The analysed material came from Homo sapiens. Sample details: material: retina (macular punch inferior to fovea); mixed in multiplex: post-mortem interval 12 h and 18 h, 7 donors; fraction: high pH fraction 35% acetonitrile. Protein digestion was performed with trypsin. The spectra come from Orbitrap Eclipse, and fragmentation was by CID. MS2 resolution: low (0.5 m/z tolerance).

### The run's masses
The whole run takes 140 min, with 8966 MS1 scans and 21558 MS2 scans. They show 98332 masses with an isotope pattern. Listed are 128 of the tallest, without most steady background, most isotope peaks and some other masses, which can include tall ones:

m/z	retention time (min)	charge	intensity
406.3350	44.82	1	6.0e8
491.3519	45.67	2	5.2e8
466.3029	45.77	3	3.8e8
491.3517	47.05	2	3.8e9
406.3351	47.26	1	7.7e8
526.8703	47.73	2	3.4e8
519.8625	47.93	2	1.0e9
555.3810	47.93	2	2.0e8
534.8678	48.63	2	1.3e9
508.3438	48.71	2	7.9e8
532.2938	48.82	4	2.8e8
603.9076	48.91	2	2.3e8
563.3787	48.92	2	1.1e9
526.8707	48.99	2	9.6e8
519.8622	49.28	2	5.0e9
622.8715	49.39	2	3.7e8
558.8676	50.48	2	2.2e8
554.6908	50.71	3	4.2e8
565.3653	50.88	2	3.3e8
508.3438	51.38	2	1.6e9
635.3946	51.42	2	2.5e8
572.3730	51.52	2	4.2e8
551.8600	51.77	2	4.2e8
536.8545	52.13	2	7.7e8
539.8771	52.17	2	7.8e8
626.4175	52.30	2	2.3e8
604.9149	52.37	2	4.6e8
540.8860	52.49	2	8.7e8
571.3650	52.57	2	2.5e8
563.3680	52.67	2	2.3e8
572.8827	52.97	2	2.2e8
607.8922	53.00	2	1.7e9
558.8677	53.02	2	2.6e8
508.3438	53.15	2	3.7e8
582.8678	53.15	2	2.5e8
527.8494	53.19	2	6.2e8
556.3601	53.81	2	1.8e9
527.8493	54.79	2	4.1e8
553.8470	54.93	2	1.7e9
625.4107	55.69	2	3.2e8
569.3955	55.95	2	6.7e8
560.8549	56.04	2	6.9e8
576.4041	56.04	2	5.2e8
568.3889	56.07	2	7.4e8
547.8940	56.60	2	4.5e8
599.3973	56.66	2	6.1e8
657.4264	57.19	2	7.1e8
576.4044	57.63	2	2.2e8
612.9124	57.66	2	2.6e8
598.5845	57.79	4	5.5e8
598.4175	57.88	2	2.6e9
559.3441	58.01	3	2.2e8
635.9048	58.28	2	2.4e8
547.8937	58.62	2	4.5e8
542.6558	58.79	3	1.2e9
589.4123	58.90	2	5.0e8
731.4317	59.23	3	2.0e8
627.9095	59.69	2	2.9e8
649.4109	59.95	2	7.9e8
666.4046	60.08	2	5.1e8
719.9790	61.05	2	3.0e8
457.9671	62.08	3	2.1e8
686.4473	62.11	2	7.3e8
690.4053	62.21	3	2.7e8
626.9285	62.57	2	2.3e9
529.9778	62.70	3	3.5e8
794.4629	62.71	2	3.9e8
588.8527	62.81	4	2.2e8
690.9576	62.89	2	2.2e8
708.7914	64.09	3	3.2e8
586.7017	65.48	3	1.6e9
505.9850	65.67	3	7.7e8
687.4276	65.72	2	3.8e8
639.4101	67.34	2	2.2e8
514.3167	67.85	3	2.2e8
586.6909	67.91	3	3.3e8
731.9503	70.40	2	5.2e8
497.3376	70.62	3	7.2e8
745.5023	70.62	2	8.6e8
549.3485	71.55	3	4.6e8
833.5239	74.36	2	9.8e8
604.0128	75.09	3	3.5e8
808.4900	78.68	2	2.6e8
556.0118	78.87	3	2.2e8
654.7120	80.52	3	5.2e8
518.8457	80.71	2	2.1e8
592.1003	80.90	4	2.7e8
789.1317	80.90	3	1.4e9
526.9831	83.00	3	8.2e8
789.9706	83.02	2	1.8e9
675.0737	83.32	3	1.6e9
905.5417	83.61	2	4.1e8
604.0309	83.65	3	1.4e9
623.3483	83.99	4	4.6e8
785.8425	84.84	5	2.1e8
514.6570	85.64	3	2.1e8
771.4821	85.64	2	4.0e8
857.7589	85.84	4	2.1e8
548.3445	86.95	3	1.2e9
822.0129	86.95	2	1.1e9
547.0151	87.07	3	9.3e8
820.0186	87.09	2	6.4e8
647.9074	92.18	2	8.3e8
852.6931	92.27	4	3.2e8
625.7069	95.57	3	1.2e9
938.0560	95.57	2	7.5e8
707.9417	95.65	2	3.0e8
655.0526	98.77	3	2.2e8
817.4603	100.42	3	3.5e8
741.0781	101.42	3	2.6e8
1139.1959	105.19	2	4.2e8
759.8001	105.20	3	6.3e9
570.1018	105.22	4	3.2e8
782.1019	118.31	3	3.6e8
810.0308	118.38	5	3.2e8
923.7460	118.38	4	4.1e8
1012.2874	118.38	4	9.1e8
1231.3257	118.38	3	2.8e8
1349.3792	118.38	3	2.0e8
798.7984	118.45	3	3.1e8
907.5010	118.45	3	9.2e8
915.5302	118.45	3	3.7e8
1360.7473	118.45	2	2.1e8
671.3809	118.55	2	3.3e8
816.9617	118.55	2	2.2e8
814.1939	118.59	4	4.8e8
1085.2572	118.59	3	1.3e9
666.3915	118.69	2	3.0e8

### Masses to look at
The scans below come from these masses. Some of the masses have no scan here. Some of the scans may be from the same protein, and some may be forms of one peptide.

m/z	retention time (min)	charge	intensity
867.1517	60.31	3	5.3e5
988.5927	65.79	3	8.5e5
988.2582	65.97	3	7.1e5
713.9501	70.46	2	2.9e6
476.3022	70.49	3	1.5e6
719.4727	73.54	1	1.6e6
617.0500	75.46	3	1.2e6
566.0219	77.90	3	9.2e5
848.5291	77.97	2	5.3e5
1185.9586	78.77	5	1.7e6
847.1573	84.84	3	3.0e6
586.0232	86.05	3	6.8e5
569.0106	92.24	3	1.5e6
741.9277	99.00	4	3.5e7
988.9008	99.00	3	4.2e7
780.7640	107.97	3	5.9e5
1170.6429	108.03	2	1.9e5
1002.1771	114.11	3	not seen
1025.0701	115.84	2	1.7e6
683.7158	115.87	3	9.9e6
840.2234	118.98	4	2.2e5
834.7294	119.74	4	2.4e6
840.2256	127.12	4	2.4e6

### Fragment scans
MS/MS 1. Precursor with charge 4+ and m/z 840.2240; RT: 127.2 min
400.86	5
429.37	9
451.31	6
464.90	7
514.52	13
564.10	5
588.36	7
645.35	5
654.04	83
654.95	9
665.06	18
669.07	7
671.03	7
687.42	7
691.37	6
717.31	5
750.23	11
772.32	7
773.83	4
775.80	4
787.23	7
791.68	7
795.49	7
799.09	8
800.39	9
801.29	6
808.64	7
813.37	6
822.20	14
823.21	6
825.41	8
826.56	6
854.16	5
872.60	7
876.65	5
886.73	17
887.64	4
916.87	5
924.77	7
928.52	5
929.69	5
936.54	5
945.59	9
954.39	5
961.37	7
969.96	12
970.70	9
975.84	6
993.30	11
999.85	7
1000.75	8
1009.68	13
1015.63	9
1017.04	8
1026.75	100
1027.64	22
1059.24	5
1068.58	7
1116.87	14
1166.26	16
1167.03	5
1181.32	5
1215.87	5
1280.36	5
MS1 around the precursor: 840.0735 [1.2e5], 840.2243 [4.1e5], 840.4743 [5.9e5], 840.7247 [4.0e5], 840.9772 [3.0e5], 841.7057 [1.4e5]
Ion assignments:
m/z 772.32: y7
m/z 654.04: y12^2
m/z 945.59: y17^2
m/z 1116.87: y20^2 +DVQ
m/z 1166.26: y21^2 +V
m/z 687.42: b4
m/z 800.39: b5 +I
m/z 429.37: b6^2 +G
m/z 928.52: b7 +A
m/z 514.52: b8^2 +V
m/z 969.96: b16^2
m/z 1026.75: b17^2 +L
m/z 1009.68: y18^2 or b8-H2O
m/z 801.29: b5+i
Ranking:
1) (tmtpro)-IVAVIGAVVDVQFDEGLPPILNALEVQGR and a sodium ion in place of a proton (+21.982 Da), position not fixed by the fragments | 0.40
2) other | 0.60

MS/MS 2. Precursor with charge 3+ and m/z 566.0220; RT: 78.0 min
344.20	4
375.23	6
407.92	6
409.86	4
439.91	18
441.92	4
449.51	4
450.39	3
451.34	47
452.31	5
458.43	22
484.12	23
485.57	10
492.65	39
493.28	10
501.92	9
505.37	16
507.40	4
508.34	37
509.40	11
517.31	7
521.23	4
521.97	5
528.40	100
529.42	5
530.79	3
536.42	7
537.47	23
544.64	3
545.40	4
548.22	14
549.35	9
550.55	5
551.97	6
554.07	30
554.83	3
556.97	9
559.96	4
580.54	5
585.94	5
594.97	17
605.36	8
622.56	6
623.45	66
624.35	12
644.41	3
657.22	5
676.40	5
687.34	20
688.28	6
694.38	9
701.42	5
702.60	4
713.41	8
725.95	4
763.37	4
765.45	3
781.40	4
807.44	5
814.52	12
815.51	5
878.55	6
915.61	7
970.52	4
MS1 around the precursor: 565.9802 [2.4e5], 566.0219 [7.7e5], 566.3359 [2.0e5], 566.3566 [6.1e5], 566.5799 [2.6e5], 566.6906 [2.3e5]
Ion assignments:
m/z 451.34: y1 +K(tmtpro)
m/z 508.34: y2 +G
m/z 694.38: y4 +AD
m/z 781.40: y5 +S
m/z 441.92: y6^2 +T
m/z 644.41: b3 +(tmtpro)-LLL
m/z 701.42: b4 +G
m/z 814.52: b5 +L
m/z 915.61: b6 +T
m/z 458.43: b6^2
m/z 501.92: b7^2 +S
m/z 537.47: b8^2 +A
m/z 594.97: b9^2 +D
m/z 605.36: y3-H2O
m/z 676.40: y4-H2O
m/z 528.40: b8-H2O^2
m/z 493.28: b7-H2O^2 or b7-NH3^2
m/z 623.45: y3 or b10^2
m/z 452.31: y1+i
m/z 509.40: y2+i
m/z 815.51: b5+i
Ranking:
1) (tmtpro)-LLLGLTSADGK(tmtpro) | 0.99

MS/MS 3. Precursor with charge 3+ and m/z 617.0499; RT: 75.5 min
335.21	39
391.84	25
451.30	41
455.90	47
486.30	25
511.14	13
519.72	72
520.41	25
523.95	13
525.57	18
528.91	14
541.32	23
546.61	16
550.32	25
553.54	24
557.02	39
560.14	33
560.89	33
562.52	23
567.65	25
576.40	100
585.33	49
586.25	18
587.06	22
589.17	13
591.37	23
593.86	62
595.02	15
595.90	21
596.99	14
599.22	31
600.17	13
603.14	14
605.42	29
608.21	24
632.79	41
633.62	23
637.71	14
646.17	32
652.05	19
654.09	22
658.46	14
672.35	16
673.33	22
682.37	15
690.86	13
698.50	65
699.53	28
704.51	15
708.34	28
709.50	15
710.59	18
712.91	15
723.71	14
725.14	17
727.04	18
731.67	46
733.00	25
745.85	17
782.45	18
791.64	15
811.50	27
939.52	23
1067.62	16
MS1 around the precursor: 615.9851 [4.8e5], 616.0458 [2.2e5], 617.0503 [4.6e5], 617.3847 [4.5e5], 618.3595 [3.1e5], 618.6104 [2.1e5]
Ion assignments:
m/z 486.30: y4
m/z 585.33: y5 +V
m/z 698.50: y6 +L
m/z 811.50: y7 +I
m/z 939.52: y8 +Q
m/z 1067.62: y9 +Q
m/z 723.71: y12^2 +HQI
m/z 541.32: b2 +(tmtpro)-VH
m/z 335.21: b3^2 +Q
m/z 782.45: b4 +I
m/z 391.84: b4^2
m/z 455.90: b5^2 +Q
m/z 519.72: b6^2 +Q
m/z 576.40: b7^2 +I
m/z 632.79: b8^2 +L
m/z 682.37: b9^2 +V
m/z 733.00: b10^2 +T
m/z 586.25: y5+i
m/z 699.53: y6+i
Ranking:
1) (tmtpro)-VHQIQQILVTLPR | 0.99

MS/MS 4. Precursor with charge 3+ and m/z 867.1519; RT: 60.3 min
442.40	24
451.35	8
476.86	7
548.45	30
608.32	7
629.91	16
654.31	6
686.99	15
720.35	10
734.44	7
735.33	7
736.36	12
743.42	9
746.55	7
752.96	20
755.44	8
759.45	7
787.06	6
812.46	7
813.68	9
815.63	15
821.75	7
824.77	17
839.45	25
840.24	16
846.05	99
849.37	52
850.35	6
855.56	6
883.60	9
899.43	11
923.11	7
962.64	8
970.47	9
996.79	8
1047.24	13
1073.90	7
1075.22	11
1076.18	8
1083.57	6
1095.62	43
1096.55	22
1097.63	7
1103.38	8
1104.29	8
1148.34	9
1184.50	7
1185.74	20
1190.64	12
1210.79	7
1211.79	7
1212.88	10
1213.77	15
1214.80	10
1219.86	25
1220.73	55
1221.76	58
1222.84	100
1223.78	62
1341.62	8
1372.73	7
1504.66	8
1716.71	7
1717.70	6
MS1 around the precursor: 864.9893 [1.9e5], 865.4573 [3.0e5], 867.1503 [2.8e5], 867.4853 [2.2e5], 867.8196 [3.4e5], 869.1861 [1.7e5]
Ion assignments:
m/z 451.35: y1 +K(tmtpro)
m/z 883.60: y2 +K(tmtpro)
m/z 442.40: y2^2
m/z 1095.62: y4 +PD
m/z 548.45: y4^2
m/z 629.91: y5^2 +Y
m/z 1372.73: y6 +N
m/z 686.99: y6^2
m/z 743.42: y7^2 +I
m/z 787.06: y8^2 +S
m/z 815.63: y9^2 +G
m/z 923.11: y12^2 +GSA
m/z 996.79: y13^2 +F
m/z 1047.24: y14^2 +T
m/z 608.32: b3 +(tmtpro)-MAT
m/z 755.44: b4 +F
m/z 812.46: b5 +G
m/z 899.43: b6 +S
m/z 970.47: b7 +A
m/z 1341.62: b11
m/z 1504.66: b12 +Y
m/z 752.96: b12^2
m/z 1716.71: b14 +PD
m/z 1075.22: b15^2 +K(tmtpro)
m/z 1096.55: y4+i
m/z 1717.70: b14+i
Ranking:
1) (tmtpro)-MATFGSAGSINYPDK(tmtpro)K(tmtpro) | 0.99

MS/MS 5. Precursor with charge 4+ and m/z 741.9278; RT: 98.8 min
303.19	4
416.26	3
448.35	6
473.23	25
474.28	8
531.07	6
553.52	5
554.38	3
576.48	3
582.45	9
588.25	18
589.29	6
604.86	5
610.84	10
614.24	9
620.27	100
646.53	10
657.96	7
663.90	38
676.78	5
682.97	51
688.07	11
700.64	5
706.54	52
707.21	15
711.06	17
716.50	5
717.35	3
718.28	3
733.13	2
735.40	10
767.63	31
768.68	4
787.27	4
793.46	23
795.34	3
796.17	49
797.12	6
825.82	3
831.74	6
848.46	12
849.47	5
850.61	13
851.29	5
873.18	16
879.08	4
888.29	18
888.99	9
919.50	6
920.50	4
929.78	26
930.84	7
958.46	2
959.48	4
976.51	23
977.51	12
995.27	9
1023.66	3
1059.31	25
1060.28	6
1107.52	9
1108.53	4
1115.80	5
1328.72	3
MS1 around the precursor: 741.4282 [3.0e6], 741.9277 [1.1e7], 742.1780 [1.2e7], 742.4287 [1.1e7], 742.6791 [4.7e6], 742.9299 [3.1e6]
Ion assignments:
m/z 303.19: y2 +QR
m/z 416.26: y3 +I
m/z 473.23: y4 +G
m/z 588.25: y5 +D
m/z 735.40: y6 +F
m/z 848.46: y7 +I
m/z 919.50: y8 +A
m/z 976.51: y9 +G
m/z 1107.52: y10 +M
m/z 610.84: y11^2 +I
m/z 688.07: y13^2 +PG
m/z 716.50: y14^2 +G
m/z 448.35: b3^2 +(tmtpro)-TGK(tmtpro)
m/z 553.52: b5^2 +PL
m/z 646.53: b7^2 +SV
m/z 711.06: b8^2 +E
m/z 767.63: b9^2 +L
m/z 796.17: b10^2 +G
m/z 873.18: b12^2 +PG
m/z 929.78: b13^2 +I
m/z 995.27: b14^2 +M
m/z 1023.66: b15^2 +G
m/z 1059.31: b16^2 +A
m/z 1115.80: b17^2 +I
m/z 958.46: y9-H2O
m/z 959.48: y9-NH3
m/z 474.28: y4+i
m/z 589.29: y5+i
m/z 849.47: y7+i
m/z 920.50: y8+i
m/z 977.51: y9+i
m/z 1108.53: y10+i
Ranking:
1) (tmtpro)-TGK(tmtpro)PLSVELGPGIMGAIFDGIQR | 0.99

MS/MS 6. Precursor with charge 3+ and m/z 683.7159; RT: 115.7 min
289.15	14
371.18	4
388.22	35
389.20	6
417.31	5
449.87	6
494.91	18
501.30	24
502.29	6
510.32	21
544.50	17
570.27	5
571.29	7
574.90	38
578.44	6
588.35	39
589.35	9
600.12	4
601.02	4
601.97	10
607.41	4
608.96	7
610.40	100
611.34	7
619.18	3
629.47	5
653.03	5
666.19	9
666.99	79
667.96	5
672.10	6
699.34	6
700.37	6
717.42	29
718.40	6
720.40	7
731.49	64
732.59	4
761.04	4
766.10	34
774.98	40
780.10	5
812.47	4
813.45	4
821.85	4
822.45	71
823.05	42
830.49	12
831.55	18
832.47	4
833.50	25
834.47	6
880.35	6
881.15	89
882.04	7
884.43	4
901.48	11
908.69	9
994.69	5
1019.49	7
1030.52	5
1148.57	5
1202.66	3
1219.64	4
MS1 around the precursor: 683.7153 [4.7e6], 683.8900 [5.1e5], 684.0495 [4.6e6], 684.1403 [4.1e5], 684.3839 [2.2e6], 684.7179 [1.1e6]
Ion assignments:
m/z 289.15: y2 +NR
m/z 388.22: y3 +V
m/z 501.30: y4 +L
m/z 588.35: y5 +S
m/z 717.42: y6 +E
m/z 830.49: y7 +L
m/z 901.48: y8 +A
m/z 1030.52: y9 +E
m/z 608.96: y10^2 +W
m/z 607.41: b3 +(tmtpro)-SSQ
m/z 720.40: b4 +L
m/z 833.50: b5 +L
m/z 1019.49: b6 +W
m/z 510.32: b6^2
m/z 1148.57: b7 +E
m/z 574.90: b7^2
m/z 1219.64: b8 +A
m/z 610.40: b8^2
m/z 666.99: b9^2 +L
m/z 731.49: b10^2 +E
m/z 774.98: b11^2 +S
m/z 831.55: b12^2 +L
m/z 881.15: b13^2 +V
m/z 371.18: y3-NH3
m/z 570.27: y5-H2O
m/z 571.29: y5-NH3
m/z 699.34: y6-H2O
m/z 700.37: y6-NH3
m/z 812.47: y7-H2O
m/z 884.43: y8-NH3
m/z 1202.66: b8-NH3
m/z 766.10: b11-H2O^2
m/z 822.45: b12-H2O^2
m/z 389.20: y3+i
m/z 502.29: y4+i
m/z 718.40: y6+i
m/z 834.47: b5+i
Ranking:
1) (tmtpro)-SSQLLWEALESLVNR | 0.99

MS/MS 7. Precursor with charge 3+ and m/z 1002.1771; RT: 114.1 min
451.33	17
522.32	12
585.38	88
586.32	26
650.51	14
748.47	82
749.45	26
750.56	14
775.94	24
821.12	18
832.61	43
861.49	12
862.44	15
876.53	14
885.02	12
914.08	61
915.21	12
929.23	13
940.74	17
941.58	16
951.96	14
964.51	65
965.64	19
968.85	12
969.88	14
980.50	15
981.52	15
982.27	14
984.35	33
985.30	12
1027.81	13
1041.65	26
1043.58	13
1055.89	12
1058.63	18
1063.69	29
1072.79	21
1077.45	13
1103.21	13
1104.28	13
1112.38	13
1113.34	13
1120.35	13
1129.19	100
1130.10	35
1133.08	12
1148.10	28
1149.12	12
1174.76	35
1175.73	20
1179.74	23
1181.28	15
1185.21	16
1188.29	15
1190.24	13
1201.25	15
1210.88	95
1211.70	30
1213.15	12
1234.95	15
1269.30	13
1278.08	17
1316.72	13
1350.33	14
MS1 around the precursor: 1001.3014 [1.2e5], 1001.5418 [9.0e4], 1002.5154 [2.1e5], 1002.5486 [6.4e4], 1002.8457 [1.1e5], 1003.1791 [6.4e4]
Ion assignments:
m/z 585.38: y5
m/z 748.47: y6 +Y
m/z 861.49: y7 +L
m/z 1077.45: y9 +SE
m/z 522.32: b2 +(tmtpro)-GC(cam)
m/z 1043.58: b7
m/z 775.94: b11^2
m/z 832.61: b12^2 +L
m/z 914.08: b13^2 +Y
m/z 964.51: b14^2 +T
m/z 1072.79: b16^2 +SE
m/z 1129.19: b17^2 +L
m/z 1210.88: b18^2 +Y
m/z 1063.69: b16-H2O^2
m/z 1350.33: b21-H2O^2
m/z 586.32: y5+i
m/z 749.45: y6+i
Ranking:
1) (tmtpro)-GC(cam)LSSSFSC(cam)LFLYTSELYPTVIR | 0.90

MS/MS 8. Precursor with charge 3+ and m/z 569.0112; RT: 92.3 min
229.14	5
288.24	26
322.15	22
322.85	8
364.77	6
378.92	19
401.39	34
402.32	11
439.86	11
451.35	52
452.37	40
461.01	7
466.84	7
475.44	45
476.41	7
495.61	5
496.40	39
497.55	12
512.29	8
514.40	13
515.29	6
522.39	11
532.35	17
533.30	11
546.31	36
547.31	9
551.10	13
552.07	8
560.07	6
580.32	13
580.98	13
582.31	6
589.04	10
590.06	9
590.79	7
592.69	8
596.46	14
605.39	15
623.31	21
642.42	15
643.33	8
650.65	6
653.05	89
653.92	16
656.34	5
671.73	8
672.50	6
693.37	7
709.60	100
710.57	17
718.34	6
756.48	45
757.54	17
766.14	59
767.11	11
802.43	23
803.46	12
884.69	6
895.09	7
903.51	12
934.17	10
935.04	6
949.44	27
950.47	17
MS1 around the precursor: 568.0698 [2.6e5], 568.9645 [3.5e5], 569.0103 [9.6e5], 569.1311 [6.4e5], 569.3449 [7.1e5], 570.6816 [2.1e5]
Ion assignments:
m/z 288.24: y2 +LR
m/z 401.39: y3 +I
m/z 514.40: y4 +L
m/z 642.42: y5 +Q
m/z 802.43: y6 +C(cam)
m/z 949.44: y7 +F
m/z 475.44: y7^2
m/z 580.32: y9^2 +PI
m/z 546.31: b2 +(tmtpro)-QL
m/z 756.48: b4 +PI
m/z 903.51: b5 +F
m/z 596.46: b7^2 +C(cam)Q
m/z 653.05: b8^2 +L
m/z 709.60: b9^2 +I
m/z 766.14: b10^2 +L
m/z 496.40: y4-H2O
m/z 322.15: y5^2 or b3^2
m/z 402.32: y3+i
m/z 497.55: y4-H2O+i
m/z 515.29: y4+i
m/z 547.31: b2+i
m/z 757.54: b4+i
m/z 803.46: y6+i
m/z 950.47: y7+i
Ranking:
1) (tmtpro)-QLPIFC(cam)QLILR | 0.99

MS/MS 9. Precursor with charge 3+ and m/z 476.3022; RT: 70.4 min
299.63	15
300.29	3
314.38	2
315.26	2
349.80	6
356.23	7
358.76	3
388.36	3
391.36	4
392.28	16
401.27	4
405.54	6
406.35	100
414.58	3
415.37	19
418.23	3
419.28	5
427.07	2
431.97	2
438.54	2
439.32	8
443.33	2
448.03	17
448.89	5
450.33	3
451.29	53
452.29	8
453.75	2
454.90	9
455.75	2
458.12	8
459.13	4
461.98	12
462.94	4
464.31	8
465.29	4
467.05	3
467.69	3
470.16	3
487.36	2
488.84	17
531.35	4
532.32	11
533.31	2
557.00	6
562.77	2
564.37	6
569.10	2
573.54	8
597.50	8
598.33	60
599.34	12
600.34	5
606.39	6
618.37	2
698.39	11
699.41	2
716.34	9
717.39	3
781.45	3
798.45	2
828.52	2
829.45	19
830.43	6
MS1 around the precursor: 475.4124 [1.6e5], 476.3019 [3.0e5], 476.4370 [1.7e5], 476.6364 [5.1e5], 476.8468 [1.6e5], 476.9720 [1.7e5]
Ion assignments:
m/z 451.29: y1 +K(tmtpro)
m/z 598.33: y2 +F
m/z 299.63: y2^2
m/z 798.45: y4 +SL
m/z 419.28: b1 +(tmtpro)-N
m/z 532.32: b2 +L
m/z 716.34: b4 +PS
m/z 829.45: b5 +L
m/z 415.37: b5^2
m/z 488.84: b6^2 +F
m/z 698.39: b4-H2O
m/z 406.35: b5-H2O^2
m/z 452.29: y1+i
m/z 533.31: b2+i
m/z 599.34: y2+i
m/z 699.41: b4-H2O+i
m/z 717.39: b4+i
m/z 830.43: b5+i
Ranking:
1) (tmtpro)-NLPSLFK(tmtpro) | 0.99

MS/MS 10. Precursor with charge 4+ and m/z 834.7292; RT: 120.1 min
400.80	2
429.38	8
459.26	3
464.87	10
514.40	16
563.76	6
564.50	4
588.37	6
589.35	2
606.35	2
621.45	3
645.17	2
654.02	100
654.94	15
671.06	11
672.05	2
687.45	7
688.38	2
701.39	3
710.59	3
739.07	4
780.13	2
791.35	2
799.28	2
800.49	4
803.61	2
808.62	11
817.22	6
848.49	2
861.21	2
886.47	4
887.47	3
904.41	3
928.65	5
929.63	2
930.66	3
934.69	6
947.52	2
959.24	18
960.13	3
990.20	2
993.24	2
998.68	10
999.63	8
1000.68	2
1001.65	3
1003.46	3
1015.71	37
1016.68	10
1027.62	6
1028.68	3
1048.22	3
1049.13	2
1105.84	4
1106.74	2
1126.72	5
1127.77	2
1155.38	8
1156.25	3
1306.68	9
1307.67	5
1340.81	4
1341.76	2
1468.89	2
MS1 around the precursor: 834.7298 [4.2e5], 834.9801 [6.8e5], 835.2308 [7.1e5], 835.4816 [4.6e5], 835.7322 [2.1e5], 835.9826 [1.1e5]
Ion assignments:
m/z 459.26: y4
m/z 701.39: y6 +LE
m/z 886.47: y8 +NA
m/z 1306.68: y12
m/z 654.02: y12^2
m/z 739.07: y14^2 +GL
m/z 803.61: y15^2 +E
m/z 934.69: y17^2 +FD
m/z 998.68: y18^2 +Q
m/z 1048.22: y19^2 +V
m/z 1155.38: y21^2 +VD
m/z 687.45: b4
m/z 800.49: b5 +I
m/z 928.65: b7 +GA
m/z 464.87: b7^2
m/z 1027.62: b8 +V
m/z 514.40: b8^2
m/z 1126.72: b9 +V
m/z 1340.81: b11 +DV
m/z 671.06: b11^2
m/z 1468.89: b12 +Q
m/z 808.62: b13^2 +F
m/z 930.66: b15^2 +DE
m/z 959.24: b16^2 +G
m/z 1015.71: b17^2 +L
m/z 688.38: b4+i
m/z 887.47: y8+i
m/z 929.63: b7+i
m/z 1028.68: b8+i
m/z 1127.77: b9+i
m/z 1307.67: y12+i
m/z 1341.76: b11+i
Ranking:
1) (tmtpro)-IVAVIGAVVDVQFDEGLPPILNALEVQGR | 0.99

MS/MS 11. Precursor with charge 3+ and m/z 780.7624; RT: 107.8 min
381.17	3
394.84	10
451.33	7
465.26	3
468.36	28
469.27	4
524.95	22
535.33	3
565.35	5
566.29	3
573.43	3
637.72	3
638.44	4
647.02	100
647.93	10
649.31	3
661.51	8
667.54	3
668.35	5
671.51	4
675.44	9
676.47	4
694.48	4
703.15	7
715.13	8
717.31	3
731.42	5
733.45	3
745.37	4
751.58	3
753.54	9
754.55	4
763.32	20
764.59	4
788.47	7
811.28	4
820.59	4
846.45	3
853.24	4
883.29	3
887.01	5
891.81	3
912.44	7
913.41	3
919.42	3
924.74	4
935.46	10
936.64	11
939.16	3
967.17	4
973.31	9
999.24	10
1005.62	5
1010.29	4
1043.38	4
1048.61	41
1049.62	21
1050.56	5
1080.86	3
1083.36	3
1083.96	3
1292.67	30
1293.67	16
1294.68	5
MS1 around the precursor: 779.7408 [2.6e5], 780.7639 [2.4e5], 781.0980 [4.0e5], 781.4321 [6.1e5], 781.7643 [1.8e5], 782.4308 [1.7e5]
Ion assignments:
m/z 912.44: y8
m/z 1292.67: y12
m/z 647.02: y12^2
m/z 465.26: b1 +(tmtpro)-C(cam)
m/z 675.44: b3 +PL
m/z 788.47: b4 +I
m/z 394.84: b4^2
m/z 935.46: b5 +F
m/z 468.36: b5^2
m/z 1048.61: b6 +L
m/z 524.95: b6^2
m/z 671.51: b9^2 +PPV
m/z 887.01: b14^2
m/z 936.64: b15^2 +V
m/z 676.47: b3+i
m/z 913.41: y8+i
m/z 1049.62: b6+i
m/z 1293.67: y12+i
Ranking:
1) (tmtpro)-C(cam)PLIFLPPVSGTADVFFR | 0.99

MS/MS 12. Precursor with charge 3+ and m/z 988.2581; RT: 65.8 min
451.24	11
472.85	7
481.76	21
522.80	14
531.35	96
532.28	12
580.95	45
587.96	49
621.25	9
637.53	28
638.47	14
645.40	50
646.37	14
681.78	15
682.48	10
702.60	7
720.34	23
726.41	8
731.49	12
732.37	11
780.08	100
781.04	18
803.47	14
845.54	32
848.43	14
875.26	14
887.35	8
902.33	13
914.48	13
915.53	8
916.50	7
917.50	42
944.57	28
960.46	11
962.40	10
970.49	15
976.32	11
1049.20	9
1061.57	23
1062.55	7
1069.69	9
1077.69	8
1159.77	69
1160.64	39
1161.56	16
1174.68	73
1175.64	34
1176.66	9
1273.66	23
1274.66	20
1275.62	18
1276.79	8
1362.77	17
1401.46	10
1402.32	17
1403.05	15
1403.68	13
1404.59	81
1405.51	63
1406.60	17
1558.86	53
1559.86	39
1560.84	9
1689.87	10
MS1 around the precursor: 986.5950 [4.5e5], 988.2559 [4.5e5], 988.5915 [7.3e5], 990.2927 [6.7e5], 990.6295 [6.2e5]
Ion assignments:
m/z 451.24: y1 +K(tmtpro)
m/z 645.40: y3 +PP
m/z 1077.69: y4 +K(tmtpro)
m/z 1174.68: y5 +P
m/z 587.96: y5^2
m/z 1362.77: y7 +ST
m/z 681.78: y7^2
m/z 731.49: y8^2 +V
m/z 1558.86: y9 +P
m/z 780.08: y9^2
m/z 1689.87: y10 +M
m/z 845.54: y10^2
m/z 902.33: y11^2 +L
m/z 621.25: b3 +(tmtpro)-SQT
m/z 720.34: b4 +V
m/z 848.43: b5 +Q
m/z 962.40: b6 +N
m/z 481.76: b6^2
m/z 1061.57: b7 +V
m/z 580.95: b8^2 +V
m/z 1273.66: b9 +L
m/z 637.53: b9^2
m/z 1404.59: b10 +M
m/z 702.60: b10^2
m/z 1159.77: b16^2
m/z 1049.20: y14-H2O^2
m/z 531.35: b7^2 or y2-NH3
m/z 646.37: y3+i
m/z 1062.55: b7+i
m/z 1175.64: y5+i
m/z 1274.66: b9+i
m/z 1405.51: b10+i
m/z 1559.86: y9+i
Ranking:
1) (tmtpro)-SQTVQNVVLMPVSTPK(tmtpro)PPK(tmtpro) | 0.99

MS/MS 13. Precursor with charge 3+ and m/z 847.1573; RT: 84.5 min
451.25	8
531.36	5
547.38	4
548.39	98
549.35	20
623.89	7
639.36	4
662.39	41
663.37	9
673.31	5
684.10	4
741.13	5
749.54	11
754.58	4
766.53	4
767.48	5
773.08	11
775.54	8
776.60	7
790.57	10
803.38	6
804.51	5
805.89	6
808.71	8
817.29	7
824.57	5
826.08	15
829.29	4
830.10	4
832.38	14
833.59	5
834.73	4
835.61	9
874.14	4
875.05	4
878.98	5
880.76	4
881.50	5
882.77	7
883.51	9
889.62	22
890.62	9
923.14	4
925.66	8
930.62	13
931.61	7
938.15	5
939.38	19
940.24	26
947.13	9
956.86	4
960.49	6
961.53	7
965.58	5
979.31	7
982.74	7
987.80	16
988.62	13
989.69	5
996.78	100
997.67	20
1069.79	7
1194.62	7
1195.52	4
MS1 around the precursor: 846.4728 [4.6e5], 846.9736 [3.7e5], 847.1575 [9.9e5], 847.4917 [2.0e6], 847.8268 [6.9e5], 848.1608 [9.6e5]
Ion assignments:
m/z 451.25: y1 +K(tmtpro)
m/z 548.39: y2 +P
m/z 662.39: y3 +N
m/z 775.54: y4 +L
m/z 832.38: y5 +G
m/z 889.62: y6 +G
m/z 960.49: y7 +A
m/z 766.53: b7
m/z 881.50: b8 +D
m/z 1194.62: b11 +TLV
m/z 790.57: b15^2
m/z 826.08: b16^2 +A
m/z 939.38: b19^2 +GGL
m/z 996.78: b20^2 +N
m/z 531.36: y2-NH3
m/z 930.62: b19-H2O^2
m/z 987.80: b20-H2O^2
m/z 549.35: y2+i
m/z 663.37: y3+i
m/z 890.62: y6+i
m/z 1195.52: b11+i
Ranking:
1) VFHLLGVDTLVVTNAAGGLNPK(tmtpro) | 0.99

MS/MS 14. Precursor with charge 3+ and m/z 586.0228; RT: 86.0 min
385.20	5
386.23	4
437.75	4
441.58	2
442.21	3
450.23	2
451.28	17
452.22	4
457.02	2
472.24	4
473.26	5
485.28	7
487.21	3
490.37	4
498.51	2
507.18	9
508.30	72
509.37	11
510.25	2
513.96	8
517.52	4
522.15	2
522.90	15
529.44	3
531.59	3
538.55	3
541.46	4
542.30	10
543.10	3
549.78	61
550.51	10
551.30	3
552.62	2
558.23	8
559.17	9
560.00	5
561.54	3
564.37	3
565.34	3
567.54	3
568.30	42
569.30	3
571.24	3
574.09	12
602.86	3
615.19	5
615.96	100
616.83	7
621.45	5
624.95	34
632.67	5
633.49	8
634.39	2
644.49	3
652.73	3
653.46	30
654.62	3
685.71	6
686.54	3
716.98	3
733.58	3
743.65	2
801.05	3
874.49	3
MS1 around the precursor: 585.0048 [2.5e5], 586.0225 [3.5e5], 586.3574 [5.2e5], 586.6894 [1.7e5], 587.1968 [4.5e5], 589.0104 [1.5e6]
Ion assignments:
m/z 451.28: y1 +K(tmtpro)
m/z 508.30: y2 +G
m/z 621.45: y3 +L
m/z 874.49: b5
m/z 568.30: b7^2 +C(cam)T
m/z 624.95: b8^2 +L
m/z 653.46: b9^2 +G
m/z 559.17: b7-H2O^2
m/z 615.96: b8-H2O^2
m/z 452.22: y1+i
m/z 509.37: y2+i
Ranking:
1) (tmtpro)-ILETLC(cam)TLGK(tmtpro) | 0.90

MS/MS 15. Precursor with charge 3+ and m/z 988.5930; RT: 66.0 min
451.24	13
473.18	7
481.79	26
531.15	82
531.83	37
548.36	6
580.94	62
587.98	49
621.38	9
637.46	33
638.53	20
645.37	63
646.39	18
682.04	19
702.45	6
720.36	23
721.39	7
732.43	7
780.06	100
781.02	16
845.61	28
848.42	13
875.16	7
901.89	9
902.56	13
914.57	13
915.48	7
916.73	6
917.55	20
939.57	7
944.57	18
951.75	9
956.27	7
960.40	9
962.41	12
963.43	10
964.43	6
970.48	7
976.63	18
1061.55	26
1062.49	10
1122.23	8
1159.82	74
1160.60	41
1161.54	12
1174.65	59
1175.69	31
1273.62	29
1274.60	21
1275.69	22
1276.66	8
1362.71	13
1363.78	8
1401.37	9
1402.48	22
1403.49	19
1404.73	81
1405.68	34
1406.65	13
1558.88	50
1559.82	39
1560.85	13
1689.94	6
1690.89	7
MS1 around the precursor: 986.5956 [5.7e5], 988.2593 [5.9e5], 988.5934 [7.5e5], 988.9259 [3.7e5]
Ion assignments:
m/z 451.24: y1 +K(tmtpro)
m/z 548.36: y2 +P
m/z 645.37: y3 +P
m/z 1174.65: y5 +PK(tmtpro)
m/z 587.98: y5^2
m/z 1275.69: y6 +T
m/z 1362.71: y7 +S
m/z 682.04: y7^2
m/z 1558.88: y9 +PV
m/z 780.06: y9^2
m/z 1689.94: y10 +M
m/z 845.61: y10^2
m/z 901.89: y11^2 +L
m/z 951.75: y12^2 +V
m/z 1122.23: y15^2 +QNV
m/z 621.38: b3 +(tmtpro)-SQT
m/z 720.36: b4 +V
m/z 848.42: b5 +Q
m/z 962.41: b6 +N
m/z 481.79: b6^2
m/z 1061.55: b7 +V
m/z 580.94: b8^2 +V
m/z 1273.62: b9 +L
m/z 637.46: b9^2
m/z 1404.73: b10 +M
m/z 1159.82: b16^2
m/z 702.45: b4-H2O
m/z 646.39: y3+i
m/z 721.39: b4+i
m/z 1062.49: b7+i
m/z 1175.69: y5+i
m/z 1274.60: b9+i
m/z 1276.66: y6+i
m/z 1363.78: y7+i
m/z 1405.68: b10+i
m/z 1559.82: y9+i
m/z 1690.89: y10+i
Ranking:
1) (tmtpro)-SQTVQNVVLMPVSTPK(tmtpro)PPK(tmtpro) isolated at M+1 | 0.99

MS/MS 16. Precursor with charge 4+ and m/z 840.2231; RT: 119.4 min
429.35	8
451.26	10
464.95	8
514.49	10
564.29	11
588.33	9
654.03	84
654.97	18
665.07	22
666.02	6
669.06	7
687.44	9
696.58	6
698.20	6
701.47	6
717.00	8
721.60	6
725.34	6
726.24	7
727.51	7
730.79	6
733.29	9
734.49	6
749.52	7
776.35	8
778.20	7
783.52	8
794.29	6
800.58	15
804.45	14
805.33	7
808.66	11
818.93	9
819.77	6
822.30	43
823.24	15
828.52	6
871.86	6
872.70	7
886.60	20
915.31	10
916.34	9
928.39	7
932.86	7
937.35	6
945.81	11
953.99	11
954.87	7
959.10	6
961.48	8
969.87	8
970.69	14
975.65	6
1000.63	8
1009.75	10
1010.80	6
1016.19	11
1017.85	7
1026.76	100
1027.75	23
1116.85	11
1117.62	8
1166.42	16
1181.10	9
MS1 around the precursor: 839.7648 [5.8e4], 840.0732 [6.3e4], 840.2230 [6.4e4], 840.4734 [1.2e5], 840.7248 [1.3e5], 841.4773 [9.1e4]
Ion assignments: nothing assigned
Ranking: unknown

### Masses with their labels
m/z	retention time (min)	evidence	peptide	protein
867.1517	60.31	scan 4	(tmtpro)-MATFGSAGSINYPDK(tmtpro)K(tmtpro)	SRGAP3
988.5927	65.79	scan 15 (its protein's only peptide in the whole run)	(tmtpro)-SQTVQNVVLMPVSTPK(tmtpro)PPK(tmtpro) isolated at M+1	GMEB1 (rests on one peptide)
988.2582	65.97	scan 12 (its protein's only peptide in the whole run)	(tmtpro)-SQTVQNVVLMPVSTPK(tmtpro)PPK(tmtpro)	GMEB1 (rests on one peptide)
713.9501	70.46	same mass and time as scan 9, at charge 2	(tmtpro)-NLPSLFK(tmtpro)	XPO5
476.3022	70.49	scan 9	(tmtpro)-NLPSLFK(tmtpro)	XPO5
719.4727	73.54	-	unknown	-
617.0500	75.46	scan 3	(tmtpro)-VHQIQQILVTLPR	SRGAP3
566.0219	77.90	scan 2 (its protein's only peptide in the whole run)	(tmtpro)-LLLGLTSADGK(tmtpro)	DENND4A (rests on one peptide)
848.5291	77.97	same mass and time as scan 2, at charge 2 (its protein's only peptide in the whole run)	(tmtpro)-LLLGLTSADGK(tmtpro)	DENND4A (rests on one peptide)
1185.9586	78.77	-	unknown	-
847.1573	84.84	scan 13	VFHLLGVDTLVVTNAAGGLNPK(tmtpro)	PNP
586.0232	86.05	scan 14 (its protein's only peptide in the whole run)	(tmtpro)-ILETLC(cam)TLGK(tmtpro)	FHIP2B (rests on one peptide)
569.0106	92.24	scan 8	(tmtpro)-QLPIFC(cam)QLILR	INF2
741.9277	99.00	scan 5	(tmtpro)-TGK(tmtpro)PLSVELGPGIMGAIFDGIQR	ATP6V1A
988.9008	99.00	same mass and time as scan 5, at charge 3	(tmtpro)-TGK(tmtpro)PLSVELGPGIMGAIFDGIQR	ATP6V1A
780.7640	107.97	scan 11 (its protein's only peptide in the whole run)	(tmtpro)-C(cam)PLIFLPPVSGTADVFFR	SPG21 (rests on one peptide)
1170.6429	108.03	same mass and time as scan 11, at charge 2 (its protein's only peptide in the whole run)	(tmtpro)-C(cam)PLIFLPPVSGTADVFFR	SPG21 (rests on one peptide)
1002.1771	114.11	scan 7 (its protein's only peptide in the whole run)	(tmtpro)-GC(cam)LSSSFSC(cam)LFLYTSELYPTVIR	SLC22A8 (rests on one peptide)
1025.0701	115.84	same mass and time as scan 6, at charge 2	(tmtpro)-SSQLLWEALESLVNR	INF2
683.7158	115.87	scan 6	(tmtpro)-SSQLLWEALESLVNR	INF2
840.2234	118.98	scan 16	unknown	-
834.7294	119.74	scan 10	(tmtpro)-IVAVIGAVVDVQFDEGLPPILNALEVQGR	ATP5F1B
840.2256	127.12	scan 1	(tmtpro)-IVAVIGAVVDVQFDEGLPPILNALEVQGR, carrying a sodium ion in place of a proton (+21.982 Da) at an undetermined site (only a guess)	ATP5F1B, if the peptide is right

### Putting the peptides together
- Scans 3 and 4: 2 peptides of SLIT-ROBO Rho GTPase-activating protein 3 (SRGAP3, O43295). These scans cover residues 613-625 and 914-929 of its 1099 residues.
- Scans 6 and 8: 2 peptides of Inverted formin-2 (INF2, Q27J81). These scans cover residues 307-321 and 753-763 of its 1249 residues.